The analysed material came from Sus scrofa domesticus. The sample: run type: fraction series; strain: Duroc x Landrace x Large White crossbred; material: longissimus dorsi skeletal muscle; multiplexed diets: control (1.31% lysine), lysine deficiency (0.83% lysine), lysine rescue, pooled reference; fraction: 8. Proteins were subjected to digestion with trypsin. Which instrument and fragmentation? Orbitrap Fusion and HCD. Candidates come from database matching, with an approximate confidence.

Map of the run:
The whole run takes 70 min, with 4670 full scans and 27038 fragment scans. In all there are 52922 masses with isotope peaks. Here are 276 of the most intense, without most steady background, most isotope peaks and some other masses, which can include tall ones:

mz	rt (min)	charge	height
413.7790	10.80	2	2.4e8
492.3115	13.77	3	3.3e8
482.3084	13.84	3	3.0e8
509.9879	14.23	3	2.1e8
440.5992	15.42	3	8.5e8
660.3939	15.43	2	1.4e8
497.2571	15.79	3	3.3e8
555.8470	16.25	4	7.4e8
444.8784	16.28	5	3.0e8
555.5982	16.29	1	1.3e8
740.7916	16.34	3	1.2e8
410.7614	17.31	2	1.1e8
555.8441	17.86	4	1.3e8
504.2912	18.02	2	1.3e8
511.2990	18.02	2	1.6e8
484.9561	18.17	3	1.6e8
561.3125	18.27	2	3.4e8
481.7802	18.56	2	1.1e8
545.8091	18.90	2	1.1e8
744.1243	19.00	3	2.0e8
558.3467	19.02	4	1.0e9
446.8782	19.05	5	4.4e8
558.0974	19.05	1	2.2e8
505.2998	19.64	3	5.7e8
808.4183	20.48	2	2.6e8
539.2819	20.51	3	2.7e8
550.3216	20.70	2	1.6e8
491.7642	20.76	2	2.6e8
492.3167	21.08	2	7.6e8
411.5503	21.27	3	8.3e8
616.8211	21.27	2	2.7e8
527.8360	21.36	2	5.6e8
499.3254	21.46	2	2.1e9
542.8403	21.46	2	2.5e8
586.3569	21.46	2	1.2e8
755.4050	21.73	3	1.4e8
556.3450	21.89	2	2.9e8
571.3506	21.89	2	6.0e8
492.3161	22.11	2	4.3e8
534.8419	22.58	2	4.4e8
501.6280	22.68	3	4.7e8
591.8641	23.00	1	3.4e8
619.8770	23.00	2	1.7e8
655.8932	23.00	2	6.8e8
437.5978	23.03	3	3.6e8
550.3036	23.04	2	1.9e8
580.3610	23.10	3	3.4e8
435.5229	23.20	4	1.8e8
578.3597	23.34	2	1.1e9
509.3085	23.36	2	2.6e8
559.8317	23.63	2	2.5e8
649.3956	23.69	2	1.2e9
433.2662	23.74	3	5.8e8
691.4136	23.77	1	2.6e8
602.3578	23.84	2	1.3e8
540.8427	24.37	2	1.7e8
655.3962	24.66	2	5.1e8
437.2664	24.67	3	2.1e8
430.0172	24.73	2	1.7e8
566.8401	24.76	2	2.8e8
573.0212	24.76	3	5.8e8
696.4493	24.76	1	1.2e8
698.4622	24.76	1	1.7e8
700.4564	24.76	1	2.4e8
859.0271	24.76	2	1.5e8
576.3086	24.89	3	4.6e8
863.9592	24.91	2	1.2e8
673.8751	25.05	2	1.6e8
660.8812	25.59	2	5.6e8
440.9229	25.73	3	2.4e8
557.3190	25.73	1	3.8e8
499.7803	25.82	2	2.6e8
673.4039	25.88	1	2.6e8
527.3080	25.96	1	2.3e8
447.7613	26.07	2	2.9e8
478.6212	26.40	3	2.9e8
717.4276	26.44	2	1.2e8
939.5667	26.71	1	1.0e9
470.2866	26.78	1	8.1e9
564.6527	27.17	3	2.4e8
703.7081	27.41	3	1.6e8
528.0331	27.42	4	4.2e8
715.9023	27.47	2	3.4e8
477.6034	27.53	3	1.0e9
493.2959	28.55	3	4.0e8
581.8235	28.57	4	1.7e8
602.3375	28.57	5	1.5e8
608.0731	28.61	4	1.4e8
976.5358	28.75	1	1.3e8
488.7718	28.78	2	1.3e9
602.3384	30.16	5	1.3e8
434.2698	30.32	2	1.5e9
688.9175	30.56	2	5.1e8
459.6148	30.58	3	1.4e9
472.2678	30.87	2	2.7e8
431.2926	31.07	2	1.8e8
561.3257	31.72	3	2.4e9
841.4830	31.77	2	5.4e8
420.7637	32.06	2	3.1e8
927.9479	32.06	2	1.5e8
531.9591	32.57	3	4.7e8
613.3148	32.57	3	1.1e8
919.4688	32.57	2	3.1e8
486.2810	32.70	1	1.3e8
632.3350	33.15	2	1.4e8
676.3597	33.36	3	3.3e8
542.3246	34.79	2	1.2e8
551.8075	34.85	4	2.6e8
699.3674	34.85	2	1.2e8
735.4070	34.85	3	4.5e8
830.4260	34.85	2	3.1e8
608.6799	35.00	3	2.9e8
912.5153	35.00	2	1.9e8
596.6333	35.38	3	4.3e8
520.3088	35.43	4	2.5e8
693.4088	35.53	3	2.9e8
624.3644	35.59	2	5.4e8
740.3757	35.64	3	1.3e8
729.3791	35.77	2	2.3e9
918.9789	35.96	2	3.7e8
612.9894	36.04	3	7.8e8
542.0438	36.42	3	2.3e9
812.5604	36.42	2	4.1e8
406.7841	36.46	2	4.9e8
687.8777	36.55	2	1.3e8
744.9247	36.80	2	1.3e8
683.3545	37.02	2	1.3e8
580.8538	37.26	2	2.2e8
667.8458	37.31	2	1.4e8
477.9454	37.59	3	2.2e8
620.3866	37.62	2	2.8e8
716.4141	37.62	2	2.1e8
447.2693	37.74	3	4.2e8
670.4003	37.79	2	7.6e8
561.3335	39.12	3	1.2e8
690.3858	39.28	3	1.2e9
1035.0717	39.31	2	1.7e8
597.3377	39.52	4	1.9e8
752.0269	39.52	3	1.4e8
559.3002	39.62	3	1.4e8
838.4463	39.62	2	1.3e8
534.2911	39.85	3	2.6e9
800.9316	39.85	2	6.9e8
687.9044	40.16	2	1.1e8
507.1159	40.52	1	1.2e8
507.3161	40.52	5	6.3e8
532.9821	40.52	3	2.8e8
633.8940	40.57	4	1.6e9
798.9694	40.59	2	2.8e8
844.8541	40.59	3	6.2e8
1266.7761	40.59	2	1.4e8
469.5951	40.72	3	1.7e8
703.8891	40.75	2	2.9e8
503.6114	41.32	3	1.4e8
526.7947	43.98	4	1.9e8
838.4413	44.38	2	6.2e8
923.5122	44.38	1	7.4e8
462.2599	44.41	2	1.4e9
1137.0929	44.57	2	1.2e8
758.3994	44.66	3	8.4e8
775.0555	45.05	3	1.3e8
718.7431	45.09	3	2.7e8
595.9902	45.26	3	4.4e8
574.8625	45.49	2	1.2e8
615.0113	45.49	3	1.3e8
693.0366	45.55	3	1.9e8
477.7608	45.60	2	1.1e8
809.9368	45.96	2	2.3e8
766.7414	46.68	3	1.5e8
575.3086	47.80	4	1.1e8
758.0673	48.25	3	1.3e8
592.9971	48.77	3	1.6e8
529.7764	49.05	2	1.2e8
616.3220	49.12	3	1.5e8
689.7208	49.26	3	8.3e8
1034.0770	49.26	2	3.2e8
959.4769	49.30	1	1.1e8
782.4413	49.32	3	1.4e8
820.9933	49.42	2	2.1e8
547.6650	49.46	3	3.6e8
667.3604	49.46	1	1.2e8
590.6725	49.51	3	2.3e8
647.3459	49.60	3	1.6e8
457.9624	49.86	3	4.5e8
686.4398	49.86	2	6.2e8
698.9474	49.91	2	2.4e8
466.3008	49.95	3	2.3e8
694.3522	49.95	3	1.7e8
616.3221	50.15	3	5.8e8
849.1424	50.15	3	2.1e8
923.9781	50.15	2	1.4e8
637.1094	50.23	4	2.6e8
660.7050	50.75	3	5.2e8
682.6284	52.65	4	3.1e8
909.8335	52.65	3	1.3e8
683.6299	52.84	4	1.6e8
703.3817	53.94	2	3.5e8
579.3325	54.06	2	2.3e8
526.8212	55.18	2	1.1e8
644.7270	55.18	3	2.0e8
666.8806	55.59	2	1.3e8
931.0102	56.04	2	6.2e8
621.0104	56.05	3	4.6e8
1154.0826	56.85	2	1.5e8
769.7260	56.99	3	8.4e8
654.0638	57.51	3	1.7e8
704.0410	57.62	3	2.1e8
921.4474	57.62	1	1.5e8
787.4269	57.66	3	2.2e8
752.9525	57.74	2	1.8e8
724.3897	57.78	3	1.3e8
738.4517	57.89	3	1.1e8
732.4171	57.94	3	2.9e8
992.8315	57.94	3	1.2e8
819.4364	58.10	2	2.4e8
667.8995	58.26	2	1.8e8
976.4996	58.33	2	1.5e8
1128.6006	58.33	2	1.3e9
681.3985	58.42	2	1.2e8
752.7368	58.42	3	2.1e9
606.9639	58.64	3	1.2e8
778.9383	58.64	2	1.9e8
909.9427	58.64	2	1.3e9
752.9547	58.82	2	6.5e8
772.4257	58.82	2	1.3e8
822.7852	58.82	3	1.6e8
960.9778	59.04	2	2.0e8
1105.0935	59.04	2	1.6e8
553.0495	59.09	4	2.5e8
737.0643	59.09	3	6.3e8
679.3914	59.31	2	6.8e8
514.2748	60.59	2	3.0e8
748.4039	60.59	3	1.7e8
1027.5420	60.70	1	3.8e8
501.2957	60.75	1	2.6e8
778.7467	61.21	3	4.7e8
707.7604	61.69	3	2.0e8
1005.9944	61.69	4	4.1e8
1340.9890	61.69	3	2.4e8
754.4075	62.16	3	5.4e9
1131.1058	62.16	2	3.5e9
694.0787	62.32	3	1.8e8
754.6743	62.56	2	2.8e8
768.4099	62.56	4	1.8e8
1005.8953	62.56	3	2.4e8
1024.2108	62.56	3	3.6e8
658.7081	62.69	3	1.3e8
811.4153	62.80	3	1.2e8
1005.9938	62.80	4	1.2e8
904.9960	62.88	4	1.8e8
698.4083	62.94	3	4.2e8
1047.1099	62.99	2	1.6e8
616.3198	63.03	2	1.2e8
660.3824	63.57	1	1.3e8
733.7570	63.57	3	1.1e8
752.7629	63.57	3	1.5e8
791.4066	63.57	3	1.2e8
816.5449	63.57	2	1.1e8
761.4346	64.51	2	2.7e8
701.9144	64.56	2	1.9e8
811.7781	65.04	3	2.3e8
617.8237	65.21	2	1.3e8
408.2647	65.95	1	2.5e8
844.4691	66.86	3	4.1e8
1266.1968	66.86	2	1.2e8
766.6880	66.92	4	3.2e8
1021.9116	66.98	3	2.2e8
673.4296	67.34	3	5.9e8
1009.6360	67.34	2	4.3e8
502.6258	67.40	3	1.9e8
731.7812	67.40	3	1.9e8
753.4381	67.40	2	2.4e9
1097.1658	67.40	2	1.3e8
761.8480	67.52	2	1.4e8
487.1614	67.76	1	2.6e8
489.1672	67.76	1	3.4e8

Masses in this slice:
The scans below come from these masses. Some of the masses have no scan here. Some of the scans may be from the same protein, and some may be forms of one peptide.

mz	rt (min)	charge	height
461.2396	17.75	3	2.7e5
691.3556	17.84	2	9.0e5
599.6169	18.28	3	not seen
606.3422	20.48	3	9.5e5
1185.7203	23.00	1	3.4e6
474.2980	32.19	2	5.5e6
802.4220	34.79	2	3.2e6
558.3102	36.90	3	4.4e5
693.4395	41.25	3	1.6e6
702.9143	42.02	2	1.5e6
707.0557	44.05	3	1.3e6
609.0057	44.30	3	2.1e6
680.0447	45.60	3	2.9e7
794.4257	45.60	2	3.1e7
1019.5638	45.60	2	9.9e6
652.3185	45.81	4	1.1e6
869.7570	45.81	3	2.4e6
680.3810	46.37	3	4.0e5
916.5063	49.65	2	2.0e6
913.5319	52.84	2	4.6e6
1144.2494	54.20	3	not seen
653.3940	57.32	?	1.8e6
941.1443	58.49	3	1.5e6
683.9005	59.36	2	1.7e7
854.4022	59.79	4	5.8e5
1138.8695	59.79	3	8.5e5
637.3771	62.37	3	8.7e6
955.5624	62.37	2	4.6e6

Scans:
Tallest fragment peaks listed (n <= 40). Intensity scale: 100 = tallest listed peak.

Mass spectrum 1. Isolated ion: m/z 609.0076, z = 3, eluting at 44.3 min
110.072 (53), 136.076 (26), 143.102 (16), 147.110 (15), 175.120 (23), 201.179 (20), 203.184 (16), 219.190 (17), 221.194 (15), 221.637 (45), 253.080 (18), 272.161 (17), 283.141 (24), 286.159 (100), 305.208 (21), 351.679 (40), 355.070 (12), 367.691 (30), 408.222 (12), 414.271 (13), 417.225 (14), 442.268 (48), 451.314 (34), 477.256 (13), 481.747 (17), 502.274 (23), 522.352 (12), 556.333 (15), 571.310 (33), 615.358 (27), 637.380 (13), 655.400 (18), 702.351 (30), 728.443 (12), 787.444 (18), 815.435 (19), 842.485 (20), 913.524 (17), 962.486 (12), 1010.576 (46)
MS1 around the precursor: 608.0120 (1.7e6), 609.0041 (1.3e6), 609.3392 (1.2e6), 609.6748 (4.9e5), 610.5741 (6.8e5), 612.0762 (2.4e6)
Peptide candidates: {"(+304.21)-HEMLPANLIQAQR": 0.99}
Labelled peaks: 175.12 y1, 502.27 y4, 615.36 y5, 728.44 y6, 842.49 y7, 913.52 y8, 1010.58 y9, 442.27 b1, 221.64 b1^2, 571.31 b2, 286.16 b2^2, 702.35 b3, 351.68 b3^2, 815.44 b4, 408.22 b4^2, 414.27 a1, 787.44 a4, 283.14 internal PAN, 110.07 immonium H

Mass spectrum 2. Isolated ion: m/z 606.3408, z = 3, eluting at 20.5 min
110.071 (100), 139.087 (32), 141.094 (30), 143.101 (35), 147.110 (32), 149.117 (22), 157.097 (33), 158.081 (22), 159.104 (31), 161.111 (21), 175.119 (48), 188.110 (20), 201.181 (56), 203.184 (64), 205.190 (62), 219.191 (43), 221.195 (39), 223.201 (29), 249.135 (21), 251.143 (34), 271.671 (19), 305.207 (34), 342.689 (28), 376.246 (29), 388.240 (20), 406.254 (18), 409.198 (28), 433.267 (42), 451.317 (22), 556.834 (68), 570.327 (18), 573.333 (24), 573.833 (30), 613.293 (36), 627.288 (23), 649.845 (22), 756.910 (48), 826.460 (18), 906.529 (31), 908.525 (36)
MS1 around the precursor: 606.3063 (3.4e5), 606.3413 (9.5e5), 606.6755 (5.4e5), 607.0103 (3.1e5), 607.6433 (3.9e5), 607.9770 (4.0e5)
Peptide candidates: {"(+304.21)-TLSGTTEESK(+304.21)R": 0.90}
Labelled peaks: 175.12 y1, 649.85 y9^2, 406.25 b1

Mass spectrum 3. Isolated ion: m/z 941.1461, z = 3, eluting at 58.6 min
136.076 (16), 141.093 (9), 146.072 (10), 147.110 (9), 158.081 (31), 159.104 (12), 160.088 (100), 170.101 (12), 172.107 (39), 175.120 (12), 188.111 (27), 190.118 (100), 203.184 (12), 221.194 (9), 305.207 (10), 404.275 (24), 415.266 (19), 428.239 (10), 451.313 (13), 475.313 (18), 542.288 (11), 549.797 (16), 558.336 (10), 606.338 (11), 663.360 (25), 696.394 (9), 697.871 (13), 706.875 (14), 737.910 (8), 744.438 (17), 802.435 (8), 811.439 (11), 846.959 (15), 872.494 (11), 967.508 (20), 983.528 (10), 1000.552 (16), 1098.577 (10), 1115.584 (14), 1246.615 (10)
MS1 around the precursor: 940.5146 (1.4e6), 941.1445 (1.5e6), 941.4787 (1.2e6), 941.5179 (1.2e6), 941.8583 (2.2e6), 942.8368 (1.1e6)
Peptide candidates: {"(+304.21)-TRPEFYLNSYMDQQSVVNAVR": 0.99}
Labelled peaks: 175.12 y1, 558.34 y5, 744.44 y7, 872.49 y8, 1000.55 y9, 1115.58 y10, 1246.62 y11, 1098.58 b6, 549.80 b6^2, 606.34 b7^2, 663.36 b8^2, 706.88 b9^2, 428.24 y8-17^2, 983.53 y9-17, 697.87 b9-18^2, 136.08 immonium Y

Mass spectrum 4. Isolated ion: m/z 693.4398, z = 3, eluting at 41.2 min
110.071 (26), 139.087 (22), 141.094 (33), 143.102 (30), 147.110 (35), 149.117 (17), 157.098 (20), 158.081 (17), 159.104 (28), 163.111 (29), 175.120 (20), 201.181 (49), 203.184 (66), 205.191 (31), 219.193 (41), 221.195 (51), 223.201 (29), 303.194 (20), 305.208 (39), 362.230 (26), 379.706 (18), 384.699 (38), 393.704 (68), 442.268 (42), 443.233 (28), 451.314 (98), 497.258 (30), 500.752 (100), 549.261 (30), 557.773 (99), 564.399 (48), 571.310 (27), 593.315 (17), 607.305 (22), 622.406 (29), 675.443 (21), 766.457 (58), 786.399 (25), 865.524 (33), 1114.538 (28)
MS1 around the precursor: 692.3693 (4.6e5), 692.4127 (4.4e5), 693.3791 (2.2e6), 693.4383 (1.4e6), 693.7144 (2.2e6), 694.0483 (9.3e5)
Peptide candidates: none found

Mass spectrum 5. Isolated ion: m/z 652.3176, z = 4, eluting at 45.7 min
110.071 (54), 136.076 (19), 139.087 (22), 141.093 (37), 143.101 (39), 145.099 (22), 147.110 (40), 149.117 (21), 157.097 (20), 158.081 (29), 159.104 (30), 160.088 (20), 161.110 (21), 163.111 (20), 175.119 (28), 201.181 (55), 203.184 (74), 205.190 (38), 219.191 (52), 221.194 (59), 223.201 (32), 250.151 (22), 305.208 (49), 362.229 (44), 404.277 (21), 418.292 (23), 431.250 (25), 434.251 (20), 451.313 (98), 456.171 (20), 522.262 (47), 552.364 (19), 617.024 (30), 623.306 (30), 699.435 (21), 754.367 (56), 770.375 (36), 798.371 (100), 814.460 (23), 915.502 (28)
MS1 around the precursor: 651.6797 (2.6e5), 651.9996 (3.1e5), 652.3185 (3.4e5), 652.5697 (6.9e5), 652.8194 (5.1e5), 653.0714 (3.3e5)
Peptide candidates: {"(+304.21)-GC(+57.02)EFISTPDQDHTDFTK(+304.21)": 0.99}
Labelled peaks: 451.31 y1, 552.36 y2, 699.44 y3, 814.46 y4, 915.50 y5, 754.37 y10^2, 362.23 b1, 522.26 b2, 798.37 b4, 623.31 a3, 770.38 a4, 456.17 internal PDQD, 110.07 immonium H

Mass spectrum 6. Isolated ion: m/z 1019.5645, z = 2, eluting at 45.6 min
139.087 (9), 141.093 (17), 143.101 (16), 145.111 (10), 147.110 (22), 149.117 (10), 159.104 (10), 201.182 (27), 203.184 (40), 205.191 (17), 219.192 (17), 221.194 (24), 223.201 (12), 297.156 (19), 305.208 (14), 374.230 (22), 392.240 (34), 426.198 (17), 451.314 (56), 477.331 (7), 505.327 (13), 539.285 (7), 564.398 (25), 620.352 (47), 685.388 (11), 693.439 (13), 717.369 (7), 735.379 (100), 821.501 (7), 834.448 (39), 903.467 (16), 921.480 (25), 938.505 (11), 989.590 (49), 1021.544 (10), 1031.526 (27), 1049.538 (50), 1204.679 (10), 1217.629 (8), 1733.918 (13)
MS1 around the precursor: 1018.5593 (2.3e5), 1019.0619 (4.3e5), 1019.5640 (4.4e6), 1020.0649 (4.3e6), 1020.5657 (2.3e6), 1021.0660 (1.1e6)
Peptide candidates: {"(+304.21)-SLDDVSQPAQELK(+304.21)": 0.99}
Labelled peaks: 451.31 y1, 564.40 y2, 693.44 y3, 821.50 y4, 989.59 y6, 1204.68 y8, 392.24 b1, 505.33 b2, 620.35 b3, 735.38 b4, 834.45 b5, 921.48 b6, 1049.54 b7, 1217.63 b9, 717.37 b4-18, 903.47 b6-18, 1031.53 b7-18, 477.33 a2, 1021.54 a7, 297.16 internal QPA, 426.20 internal PAQE

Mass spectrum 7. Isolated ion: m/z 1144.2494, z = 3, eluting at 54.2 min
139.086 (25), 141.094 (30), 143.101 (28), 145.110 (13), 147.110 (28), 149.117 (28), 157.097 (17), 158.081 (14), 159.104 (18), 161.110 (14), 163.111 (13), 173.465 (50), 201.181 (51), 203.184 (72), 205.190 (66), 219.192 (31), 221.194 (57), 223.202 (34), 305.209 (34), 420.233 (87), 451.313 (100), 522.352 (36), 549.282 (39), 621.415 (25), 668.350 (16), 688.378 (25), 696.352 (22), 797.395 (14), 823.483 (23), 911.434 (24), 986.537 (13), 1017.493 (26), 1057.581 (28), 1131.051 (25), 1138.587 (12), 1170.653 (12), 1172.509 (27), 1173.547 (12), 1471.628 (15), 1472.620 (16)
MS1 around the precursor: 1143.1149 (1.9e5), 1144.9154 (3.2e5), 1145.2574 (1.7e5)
Peptide candidates: {"(+304.21)-DEFTNTC(+57.02)PSDK(+304.21)EVEIAYSDVAK(+304.21)": 0.99}
Labelled peaks: 451.31 y1, 522.35 y2, 621.42 y3, 823.48 y5, 986.54 y6, 1057.58 y7, 1170.65 y8, 420.23 b1, 549.28 b2, 696.35 b3, 797.40 b4, 911.43 b5, 1172.51 b7, 1471.63 b10, 1131.05 b14^2, 668.35 a3, 1138.59 p-17^3, 305.21 intact tag, 1472.62 b10 M+1

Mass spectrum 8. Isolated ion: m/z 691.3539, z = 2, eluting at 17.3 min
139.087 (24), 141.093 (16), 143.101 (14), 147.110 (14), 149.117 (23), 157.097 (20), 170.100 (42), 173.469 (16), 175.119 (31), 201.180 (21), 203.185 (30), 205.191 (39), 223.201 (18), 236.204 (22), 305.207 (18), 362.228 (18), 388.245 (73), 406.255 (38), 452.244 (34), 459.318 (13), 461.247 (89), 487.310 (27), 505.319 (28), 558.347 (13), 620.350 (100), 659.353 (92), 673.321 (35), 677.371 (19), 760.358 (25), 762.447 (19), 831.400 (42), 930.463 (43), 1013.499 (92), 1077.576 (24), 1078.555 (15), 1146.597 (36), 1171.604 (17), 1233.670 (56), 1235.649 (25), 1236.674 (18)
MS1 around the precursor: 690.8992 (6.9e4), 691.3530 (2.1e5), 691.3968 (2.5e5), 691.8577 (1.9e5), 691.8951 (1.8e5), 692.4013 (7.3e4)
Peptide candidates: {"(+304.21)-M(+15.99)VASPDSQAR": 0.90}
Labelled peaks: 175.12 y1, 461.25 y4, 673.32 y6, 760.36 y7, 831.40 y8, 930.46 y9, 452.24 b1, 659.35 p-64^2

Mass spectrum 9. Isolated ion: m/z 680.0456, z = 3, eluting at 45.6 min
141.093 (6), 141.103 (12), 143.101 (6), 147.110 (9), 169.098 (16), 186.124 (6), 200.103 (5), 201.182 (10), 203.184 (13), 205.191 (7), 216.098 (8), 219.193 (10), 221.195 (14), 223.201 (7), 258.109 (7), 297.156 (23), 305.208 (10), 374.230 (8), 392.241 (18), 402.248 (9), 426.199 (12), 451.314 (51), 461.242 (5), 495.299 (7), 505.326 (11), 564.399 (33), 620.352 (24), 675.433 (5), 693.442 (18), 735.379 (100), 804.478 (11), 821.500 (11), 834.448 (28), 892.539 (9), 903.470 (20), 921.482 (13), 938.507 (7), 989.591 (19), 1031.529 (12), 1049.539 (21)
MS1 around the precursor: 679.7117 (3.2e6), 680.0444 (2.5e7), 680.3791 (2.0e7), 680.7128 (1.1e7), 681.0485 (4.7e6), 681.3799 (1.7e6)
Same neutral mass as scan 6, at another charge and at about the same time. Shared peaks include that scan's b5, b6, b7, y1, y2, y3, y4 and y6.
Peptide candidates: {"(+304.21)-SLDDVSQPAQELK(+304.21)": 0.99}
Labelled peaks: 451.31 y1, 564.40 y2, 693.44 y3, 821.50 y4, 892.54 y5, 989.59 y6, 495.30 y6^2, 392.24 b1, 505.33 b2, 620.35 b3, 735.38 b4, 834.45 b5, 921.48 b6, 1049.54 b7, 675.43 y3-18, 804.48 y4-17, 402.25 y4-18^2, 903.47 b6-18, 1031.53 b7-18, 141.10 internal PA-28, 169.10 internal PA, 200.10 internal AQ, 216.10 internal SQ, 258.11 internal QE, 297.16 internal QPA, 426.20 internal PAQE

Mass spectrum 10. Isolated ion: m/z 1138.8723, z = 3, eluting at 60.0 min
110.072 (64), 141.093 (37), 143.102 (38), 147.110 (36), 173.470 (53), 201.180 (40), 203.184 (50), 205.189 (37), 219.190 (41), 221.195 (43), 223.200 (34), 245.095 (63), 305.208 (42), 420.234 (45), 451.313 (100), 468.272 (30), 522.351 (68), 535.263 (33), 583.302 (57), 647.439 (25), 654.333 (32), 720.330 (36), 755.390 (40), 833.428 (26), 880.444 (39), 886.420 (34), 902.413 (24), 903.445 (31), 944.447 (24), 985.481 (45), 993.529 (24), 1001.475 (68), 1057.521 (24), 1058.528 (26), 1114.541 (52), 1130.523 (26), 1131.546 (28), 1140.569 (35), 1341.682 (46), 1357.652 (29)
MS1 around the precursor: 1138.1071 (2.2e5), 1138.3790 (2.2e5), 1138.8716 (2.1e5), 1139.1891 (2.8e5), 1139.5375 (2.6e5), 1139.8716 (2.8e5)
Peptide candidates: {"(+304.21)-YDATM(+15.99)VEINPMVEDSDGAVLC(+57.02)M(+15.99)DAK(+304.21)": 0.95, "(+304.21)-YDATMVEINPM(+15.99)VEDSDGAVLC(+57.02)M(+15.99)DAK(+304.21)": 0.05}
These differ only in where the modification sits.
Labelled peaks, assuming the first: 451.31 y1, 522.35 y2, 944.45 y5, 1057.52 y6, 468.27 b1, 583.30 b2, 654.33 b3, 755.39 b4, 902.41 b5, 1001.48 b6, 1130.52 b7, 1357.65 b9, 880.44 y5-64, 993.53 y6-64, 305.21 intact tag, 1058.53 y6 M+1

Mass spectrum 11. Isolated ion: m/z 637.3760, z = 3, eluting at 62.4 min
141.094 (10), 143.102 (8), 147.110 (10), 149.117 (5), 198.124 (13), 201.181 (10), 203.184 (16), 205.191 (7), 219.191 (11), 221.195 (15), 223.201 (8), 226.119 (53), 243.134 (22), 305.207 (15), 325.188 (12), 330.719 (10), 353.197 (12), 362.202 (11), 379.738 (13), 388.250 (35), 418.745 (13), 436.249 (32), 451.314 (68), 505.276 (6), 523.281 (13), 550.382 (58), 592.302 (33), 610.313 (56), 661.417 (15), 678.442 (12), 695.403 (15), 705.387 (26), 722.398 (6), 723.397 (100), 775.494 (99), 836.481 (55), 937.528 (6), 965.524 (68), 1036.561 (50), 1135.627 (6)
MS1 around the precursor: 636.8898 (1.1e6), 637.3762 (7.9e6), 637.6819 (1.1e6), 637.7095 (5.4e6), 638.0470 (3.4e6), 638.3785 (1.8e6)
Peptide candidates: {"(+304.21)-MSSILEAVPQVK(+304.21)": 0.99}
Labelled peaks: 451.31 y1, 550.38 y2, 678.44 y3, 775.49 y4, 388.25 y4^2, 436.25 b1, 523.28 b2, 610.31 b3, 723.40 b4, 836.48 b5, 965.52 b6, 1036.56 b7, 1135.63 b8, 661.42 y3-17, 379.74 y4-17^2, 505.28 b2-18, 592.30 b3-18, 705.39 b4-18, 695.40 a4, 937.53 a6, 198.12 internal PQ-28, 226.12 internal PQ, 243.13 internal LE, 325.19 internal VPQ

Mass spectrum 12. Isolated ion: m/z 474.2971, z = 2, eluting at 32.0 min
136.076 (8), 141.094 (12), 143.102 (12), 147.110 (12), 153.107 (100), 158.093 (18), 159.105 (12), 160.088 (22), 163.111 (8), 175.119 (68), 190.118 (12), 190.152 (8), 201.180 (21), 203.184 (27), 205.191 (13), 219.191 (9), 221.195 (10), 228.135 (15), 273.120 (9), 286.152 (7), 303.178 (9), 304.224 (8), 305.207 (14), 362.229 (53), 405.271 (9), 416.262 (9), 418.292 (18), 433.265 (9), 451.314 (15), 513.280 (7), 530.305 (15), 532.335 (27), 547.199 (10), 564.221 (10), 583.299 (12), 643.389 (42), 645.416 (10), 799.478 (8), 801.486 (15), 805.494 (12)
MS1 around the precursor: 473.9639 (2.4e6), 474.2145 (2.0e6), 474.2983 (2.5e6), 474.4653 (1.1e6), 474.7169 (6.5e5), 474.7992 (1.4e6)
Peptide candidates: {"(+304.21)-LGGLAGR": 0.90}
Labelled peaks: 175.12 y1, 303.18 y3, 416.26 y4, 530.31 y6, 418.29 b1, 532.34 b3, 645.42 b4, 158.09 y1-17, 286.15 y3-17, 513.28 y6-17, 228.14 internal GGL

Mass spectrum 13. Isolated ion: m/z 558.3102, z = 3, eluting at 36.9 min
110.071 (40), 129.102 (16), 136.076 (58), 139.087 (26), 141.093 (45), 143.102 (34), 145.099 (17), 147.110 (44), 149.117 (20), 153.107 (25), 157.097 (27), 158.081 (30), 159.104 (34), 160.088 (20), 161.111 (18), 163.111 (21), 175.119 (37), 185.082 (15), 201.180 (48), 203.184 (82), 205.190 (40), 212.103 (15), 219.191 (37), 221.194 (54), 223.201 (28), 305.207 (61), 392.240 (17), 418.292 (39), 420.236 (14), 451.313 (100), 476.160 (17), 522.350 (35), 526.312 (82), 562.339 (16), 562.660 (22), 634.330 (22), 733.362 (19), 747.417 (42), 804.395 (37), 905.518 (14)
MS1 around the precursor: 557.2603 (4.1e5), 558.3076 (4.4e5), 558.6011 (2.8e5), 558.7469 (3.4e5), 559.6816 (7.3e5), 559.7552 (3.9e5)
Peptide candidates: {"(+304.21)-SPDEAYAIAK(+304.21)": 0.65, "another sequence or form": 0.35}
Labelled peaks: 451.31 y1, 522.35 y2, 392.24 b1, 733.36 b4, 804.40 b5, 136.08 immonium Y, 305.21 intact tag

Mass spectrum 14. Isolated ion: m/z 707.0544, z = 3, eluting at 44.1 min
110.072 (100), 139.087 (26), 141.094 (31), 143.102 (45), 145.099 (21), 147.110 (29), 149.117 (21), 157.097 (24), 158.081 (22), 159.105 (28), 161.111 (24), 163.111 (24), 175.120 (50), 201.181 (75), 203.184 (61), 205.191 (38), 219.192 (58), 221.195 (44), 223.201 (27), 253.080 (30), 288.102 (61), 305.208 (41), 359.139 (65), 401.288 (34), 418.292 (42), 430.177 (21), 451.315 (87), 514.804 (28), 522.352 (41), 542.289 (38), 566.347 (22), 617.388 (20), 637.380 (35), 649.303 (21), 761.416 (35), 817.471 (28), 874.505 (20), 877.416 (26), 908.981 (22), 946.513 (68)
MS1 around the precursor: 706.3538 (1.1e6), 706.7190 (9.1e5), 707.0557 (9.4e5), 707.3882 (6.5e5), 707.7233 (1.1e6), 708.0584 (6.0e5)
Peptide candidates: {"(+304.21)-LGEVNTYTEDLQK(+304.21) with an M+1 precursor": 0.35, "(+304.21)-LGAETWESLVTARPER": 0.10, "another sequence or form": 0.55}
The fragments do not clearly separate these candidates.
Labelled peaks, assuming the first: 451.32 y1, 418.29 b1, 817.47 b5

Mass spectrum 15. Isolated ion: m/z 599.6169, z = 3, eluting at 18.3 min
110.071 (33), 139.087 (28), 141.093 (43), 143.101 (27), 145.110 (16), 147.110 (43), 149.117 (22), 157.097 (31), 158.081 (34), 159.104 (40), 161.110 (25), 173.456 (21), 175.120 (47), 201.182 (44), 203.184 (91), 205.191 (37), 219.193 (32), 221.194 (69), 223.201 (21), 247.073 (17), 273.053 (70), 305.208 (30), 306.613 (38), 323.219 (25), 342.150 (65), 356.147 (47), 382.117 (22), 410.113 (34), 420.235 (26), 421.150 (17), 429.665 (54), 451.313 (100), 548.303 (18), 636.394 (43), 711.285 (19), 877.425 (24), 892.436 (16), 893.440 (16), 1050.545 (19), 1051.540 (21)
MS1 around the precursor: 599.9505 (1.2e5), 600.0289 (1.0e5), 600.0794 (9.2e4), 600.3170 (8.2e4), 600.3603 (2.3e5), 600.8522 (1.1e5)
Peptide candidates: unassigned

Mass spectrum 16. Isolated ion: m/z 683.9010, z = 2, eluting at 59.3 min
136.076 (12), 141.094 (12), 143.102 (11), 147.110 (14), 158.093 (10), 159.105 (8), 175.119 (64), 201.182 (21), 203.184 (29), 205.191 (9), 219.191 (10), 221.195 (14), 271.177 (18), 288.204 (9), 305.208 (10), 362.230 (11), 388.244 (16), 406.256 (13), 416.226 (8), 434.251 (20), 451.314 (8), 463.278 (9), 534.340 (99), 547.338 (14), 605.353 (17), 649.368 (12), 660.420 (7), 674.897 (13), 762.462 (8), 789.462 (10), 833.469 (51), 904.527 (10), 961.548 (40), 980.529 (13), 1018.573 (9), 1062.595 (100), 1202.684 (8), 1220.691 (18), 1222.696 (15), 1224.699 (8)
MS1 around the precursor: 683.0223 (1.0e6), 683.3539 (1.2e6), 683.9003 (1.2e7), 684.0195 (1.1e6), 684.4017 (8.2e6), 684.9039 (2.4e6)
Peptide candidates: {"(+304.21)-TGAALDFVLR": 0.99}
Labelled peaks: 175.12 y1, 288.20 y2, 534.34 y4, 649.37 y5, 904.53 y8, 961.55 y9, 463.28 b2, 605.35 b4, 833.47 b6, 980.53 b7, 158.09 y1-17, 271.18 y2-17, 674.90 p-18^2

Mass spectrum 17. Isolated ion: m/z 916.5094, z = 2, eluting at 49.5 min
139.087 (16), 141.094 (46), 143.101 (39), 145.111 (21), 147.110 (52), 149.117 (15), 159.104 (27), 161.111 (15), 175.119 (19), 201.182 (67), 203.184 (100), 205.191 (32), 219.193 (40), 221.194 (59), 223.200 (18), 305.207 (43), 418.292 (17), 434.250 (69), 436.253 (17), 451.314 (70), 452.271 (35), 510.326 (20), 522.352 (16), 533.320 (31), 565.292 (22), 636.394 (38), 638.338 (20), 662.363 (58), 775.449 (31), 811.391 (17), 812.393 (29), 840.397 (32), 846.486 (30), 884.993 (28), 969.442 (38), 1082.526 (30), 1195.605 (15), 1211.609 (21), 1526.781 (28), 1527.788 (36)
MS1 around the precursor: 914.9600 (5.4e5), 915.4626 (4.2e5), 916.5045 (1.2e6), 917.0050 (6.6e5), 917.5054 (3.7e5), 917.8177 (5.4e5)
Peptide candidates: {"(+304.21)-EVEIAYSDVAK(+304.21)": 0.99}
Labelled peaks: 451.31 y1, 522.35 y2, 434.25 b1, 533.32 b2, 662.36 b3, 775.45 b4, 846.49 b5, 1211.61 b8

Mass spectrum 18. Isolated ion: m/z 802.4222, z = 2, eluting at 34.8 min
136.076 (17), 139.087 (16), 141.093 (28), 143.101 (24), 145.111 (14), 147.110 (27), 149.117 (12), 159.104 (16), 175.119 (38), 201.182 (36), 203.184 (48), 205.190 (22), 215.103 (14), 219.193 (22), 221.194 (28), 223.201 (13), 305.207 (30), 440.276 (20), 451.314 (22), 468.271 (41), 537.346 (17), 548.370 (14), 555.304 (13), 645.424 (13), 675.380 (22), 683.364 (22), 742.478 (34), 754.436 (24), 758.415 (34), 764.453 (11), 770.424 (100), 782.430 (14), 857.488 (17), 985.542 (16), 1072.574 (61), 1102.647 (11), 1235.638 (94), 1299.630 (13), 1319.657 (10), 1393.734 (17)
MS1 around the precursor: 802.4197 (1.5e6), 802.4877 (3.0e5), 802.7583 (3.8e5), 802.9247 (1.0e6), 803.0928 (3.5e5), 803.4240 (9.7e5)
Peptide candidates: {"(+304.21)-YSQVM(+15.99)GSSGIVR": 0.99}
Labelled peaks: 175.12 y1, 675.38 y7, 468.27 b1, 555.30 b2, 683.36 b3, 782.43 b4, 758.42 y8-64, 985.54 y10-64, 1072.57 y11-64, 440.28 a1, 754.44 a4, 770.42 p-64^2, 136.08 immonium Y

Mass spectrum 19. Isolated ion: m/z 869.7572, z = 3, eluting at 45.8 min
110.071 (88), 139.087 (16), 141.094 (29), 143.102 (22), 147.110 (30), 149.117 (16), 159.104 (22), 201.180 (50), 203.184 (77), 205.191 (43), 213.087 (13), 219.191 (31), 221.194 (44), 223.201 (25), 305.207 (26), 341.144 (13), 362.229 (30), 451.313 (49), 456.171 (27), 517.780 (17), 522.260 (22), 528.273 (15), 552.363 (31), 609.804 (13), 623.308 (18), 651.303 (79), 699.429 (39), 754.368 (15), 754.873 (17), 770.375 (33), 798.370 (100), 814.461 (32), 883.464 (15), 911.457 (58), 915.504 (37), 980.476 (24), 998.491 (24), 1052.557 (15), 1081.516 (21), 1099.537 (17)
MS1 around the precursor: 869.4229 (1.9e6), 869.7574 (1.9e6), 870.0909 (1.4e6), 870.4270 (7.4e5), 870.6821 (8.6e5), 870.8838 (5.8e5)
Peptide candidates: {"(+304.21)-GC(+57.02)EFISTPDQDHTDFTK(+304.21) with an M+1 precursor": 0.99}
Labelled peaks: 451.31 y1, 552.36 y2, 699.43 y3, 814.46 y4, 915.50 y5, 1052.56 y6, 754.37 y10^2, 362.23 b1, 522.26 b2, 651.30 b3, 798.37 b4, 911.46 b5, 998.49 b6, 1099.54 b7, 517.78 y6-18^2, 980.48 b6-18, 1081.52 b7-18, 623.31 a3, 770.38 a4, 883.46 a5, 213.09 internal PD, 341.14 internal PDQ, 456.17 internal PDQD, 110.07 immonium H, 754.87 y10^2 M+1

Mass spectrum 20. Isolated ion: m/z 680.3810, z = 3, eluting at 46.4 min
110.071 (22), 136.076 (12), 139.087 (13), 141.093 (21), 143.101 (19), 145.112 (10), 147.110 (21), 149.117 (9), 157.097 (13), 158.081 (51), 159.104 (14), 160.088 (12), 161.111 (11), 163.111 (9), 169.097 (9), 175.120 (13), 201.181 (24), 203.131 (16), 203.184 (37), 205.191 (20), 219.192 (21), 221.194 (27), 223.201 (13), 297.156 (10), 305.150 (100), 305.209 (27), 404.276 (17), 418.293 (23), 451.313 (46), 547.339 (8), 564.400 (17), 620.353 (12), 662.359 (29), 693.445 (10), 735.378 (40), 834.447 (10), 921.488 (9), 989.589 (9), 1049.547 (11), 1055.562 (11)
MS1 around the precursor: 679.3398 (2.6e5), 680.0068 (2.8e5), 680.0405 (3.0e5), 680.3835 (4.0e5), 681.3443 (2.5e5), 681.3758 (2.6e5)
Peptide candidates: {"(+304.21)-SLDDVSQPAQELK(+304.21) with an M+1 precursor": 0.98}
Labelled peaks: 451.31 y1, 564.40 y2, 693.45 y3, 989.59 y6, 620.35 b3, 735.38 b4, 834.45 b5, 921.49 b6, 1049.55 b7, 297.16 internal QPA, 305.21 intact tag

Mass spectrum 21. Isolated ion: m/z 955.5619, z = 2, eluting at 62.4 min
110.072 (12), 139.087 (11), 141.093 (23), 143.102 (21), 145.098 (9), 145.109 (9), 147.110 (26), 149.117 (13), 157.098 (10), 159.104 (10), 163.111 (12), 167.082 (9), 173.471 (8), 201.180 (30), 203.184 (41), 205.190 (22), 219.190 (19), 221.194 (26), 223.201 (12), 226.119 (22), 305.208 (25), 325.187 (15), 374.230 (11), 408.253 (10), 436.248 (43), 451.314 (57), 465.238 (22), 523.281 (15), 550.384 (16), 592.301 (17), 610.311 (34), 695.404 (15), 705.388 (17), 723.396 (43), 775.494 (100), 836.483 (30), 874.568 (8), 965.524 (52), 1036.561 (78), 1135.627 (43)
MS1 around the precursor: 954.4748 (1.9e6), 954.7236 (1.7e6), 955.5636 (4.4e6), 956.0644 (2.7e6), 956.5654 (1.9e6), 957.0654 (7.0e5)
Same neutral mass as scan 11, in a different charge state and at about the same time. Recurring here: scan 11's b4, b5, b6, b7, b8, y1, y2 and y4.
Peptide candidates: {"(+304.21)-MSSILEAVPQVK(+304.21)": 0.99}
Labelled peaks: 451.31 y1, 550.38 y2, 775.49 y4, 874.57 y5, 436.25 b1, 523.28 b2, 610.31 b3, 723.40 b4, 836.48 b5, 965.52 b6, 1036.56 b7, 1135.63 b8, 592.30 b3-18, 705.39 b4-18, 408.25 a1, 695.40 a4, 226.12 internal PQ, 325.19 internal VPQ, 305.21 intact tag

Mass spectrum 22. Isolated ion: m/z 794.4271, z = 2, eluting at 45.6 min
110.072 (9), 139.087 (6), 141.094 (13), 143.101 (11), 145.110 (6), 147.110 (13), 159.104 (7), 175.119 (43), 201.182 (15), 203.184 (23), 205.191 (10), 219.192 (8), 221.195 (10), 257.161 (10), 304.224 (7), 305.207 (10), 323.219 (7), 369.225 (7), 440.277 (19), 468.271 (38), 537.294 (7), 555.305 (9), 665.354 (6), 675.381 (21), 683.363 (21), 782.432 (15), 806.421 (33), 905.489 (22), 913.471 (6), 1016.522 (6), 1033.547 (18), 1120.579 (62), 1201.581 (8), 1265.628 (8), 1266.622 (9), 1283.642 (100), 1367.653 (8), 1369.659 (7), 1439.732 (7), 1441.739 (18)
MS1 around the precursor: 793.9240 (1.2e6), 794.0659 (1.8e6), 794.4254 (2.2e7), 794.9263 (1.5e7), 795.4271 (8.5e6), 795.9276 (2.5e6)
Against scan 18, the neutral mass is about 15.99 Da lighter. Recurring here: that scan's b1, b2, b3, b4, y1 and y7.
Peptide candidates: {"(+304.21)-YSQVMGSSGIVR": 0.99}
Labelled peaks: 175.12 y1, 675.38 y7, 806.42 y8, 905.49 y9, 1033.55 y10, 1120.58 y11, 468.27 b1, 555.31 b2, 683.36 b3, 782.43 b4, 913.47 b5, 1201.58 b9, 257.16 y2-17, 1016.52 y10-17, 537.29 b2-18, 665.35 b3-18, 440.28 a1

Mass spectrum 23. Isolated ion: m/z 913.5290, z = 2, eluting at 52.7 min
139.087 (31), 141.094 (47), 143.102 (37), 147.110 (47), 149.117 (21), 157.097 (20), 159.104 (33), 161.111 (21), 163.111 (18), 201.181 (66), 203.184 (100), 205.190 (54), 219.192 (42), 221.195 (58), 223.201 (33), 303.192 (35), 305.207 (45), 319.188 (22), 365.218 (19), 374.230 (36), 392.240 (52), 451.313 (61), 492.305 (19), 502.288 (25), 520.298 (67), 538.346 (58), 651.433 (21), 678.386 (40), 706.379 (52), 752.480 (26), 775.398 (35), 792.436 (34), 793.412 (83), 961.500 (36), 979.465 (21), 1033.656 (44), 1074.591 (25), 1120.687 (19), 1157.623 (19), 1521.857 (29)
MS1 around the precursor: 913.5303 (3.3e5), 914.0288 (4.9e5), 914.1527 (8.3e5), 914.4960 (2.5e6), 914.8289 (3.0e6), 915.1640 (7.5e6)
Peptide candidates: {"(+304.21)-SQWSPALTISK(+304.21)": 0.99}
Labelled peaks: 451.31 y1, 538.35 y2, 651.43 y3, 752.48 y4, 1033.66 y7, 1120.69 y8, 392.24 b1, 520.30 b2, 706.38 b3, 793.41 b4, 961.50 b6, 1074.59 b7, 502.29 b2-18, 775.40 b4-18, 1157.62 b8-18, 492.31 a2, 678.39 a3

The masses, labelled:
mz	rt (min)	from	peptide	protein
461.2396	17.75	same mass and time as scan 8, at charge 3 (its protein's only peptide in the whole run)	(+304.21)-M(+15.99)VASPDSQAR	SGCA (rests on one peptide)
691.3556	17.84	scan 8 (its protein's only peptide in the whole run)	(+304.21)-M(+15.99)VASPDSQAR	SGCA (rests on one peptide)
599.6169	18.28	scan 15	unlabelled	-
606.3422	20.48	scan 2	(+304.21)-TLSGTTEESK(+304.21)R	a variant or close relative of COL6A3
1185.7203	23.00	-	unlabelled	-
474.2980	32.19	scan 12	(+304.21)-LGGLAGR	TPK1
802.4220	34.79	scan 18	(+304.21)-YSQVM(+15.99)GSSGIVR	COL6A3
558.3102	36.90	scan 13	(+304.21)-SPDEAYAIAK(+304.21) (uncertain)	SUCLA2, if the peptide is right
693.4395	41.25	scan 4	unlabelled	-
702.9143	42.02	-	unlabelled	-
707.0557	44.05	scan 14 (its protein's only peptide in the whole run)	(+304.21)-LGEVNTYTEDLQK(+304.21) with an M+1 precursor (only a guess)	APOA4, if the peptide is right (rests on one peptide)
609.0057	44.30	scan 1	(+304.21)-HEMLPANLIQAQR	6-phosphogluconate dehydrogenase, decarboxylating (A0A8D0T0X3)
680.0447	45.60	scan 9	(+304.21)-SLDDVSQPAQELK(+304.21)	COL6A3
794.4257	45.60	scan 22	(+304.21)-YSQVMGSSGIVR	COL6A3
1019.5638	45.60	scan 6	(+304.21)-SLDDVSQPAQELK(+304.21)	COL6A3
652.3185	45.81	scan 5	(+304.21)-GC(+57.02)EFISTPDQDHTDFTK(+304.21)	TPK1
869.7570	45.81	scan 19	(+304.21)-GC(+57.02)EFISTPDQDHTDFTK(+304.21) with an M+1 precursor	TPK1
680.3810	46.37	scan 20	(+304.21)-SLDDVSQPAQELK(+304.21) with an M+1 precursor	COL6A3
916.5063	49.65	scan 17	(+304.21)-EVEIAYSDVAK(+304.21)	CLIC4
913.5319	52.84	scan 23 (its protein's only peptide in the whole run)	(+304.21)-SQWSPALTISK(+304.21)	UBE2D2 (rests on one peptide)
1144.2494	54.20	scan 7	(+304.21)-DEFTNTC(+57.02)PSDK(+304.21)EVEIAYSDVAK(+304.21)	CLIC4
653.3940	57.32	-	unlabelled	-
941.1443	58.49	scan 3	(+304.21)-TRPEFYLNSYMDQQSVVNAVR	COL6A3
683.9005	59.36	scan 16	(+304.21)-TGAALDFVLR	COL6A3
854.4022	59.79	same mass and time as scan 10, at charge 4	(+304.21)-YDATM(+15.99)VEINPMVEDSDGAVLC(+57.02)M(+15.99)DAK(+304.21) (site uncertain)	SUCLA2
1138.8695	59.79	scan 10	(+304.21)-YDATM(+15.99)VEINPMVEDSDGAVLC(+57.02)M(+15.99)DAK(+304.21) (site uncertain)	SUCLA2
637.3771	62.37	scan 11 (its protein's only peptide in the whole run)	(+304.21)-MSSILEAVPQVK(+304.21)	GMPR (rests on one peptide)
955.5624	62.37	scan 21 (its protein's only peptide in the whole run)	(+304.21)-MSSILEAVPQVK(+304.21)	GMPR (rests on one peptide)

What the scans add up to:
- Scans 2, 3, 6, 9, 16, 18, 20 and 22: 5 peptides of Collagen alpha-3(VI) chain (COL6A3, A0A8D1N6W3) or of its close relatives.
- Scans 5, 12 and 19: 2 peptides of Thiamin pyrophosphokinase 1 (TPK1, A0A8D1PDS6). These scans cover residues 87-103 and 125-131 of its 290 residues.
- Scans 7 and 17: 2 peptides of Chloride intracellular channel protein (CLIC4, A0A0B8RZN4). These scans cover residues 228-249 of its 253 residues.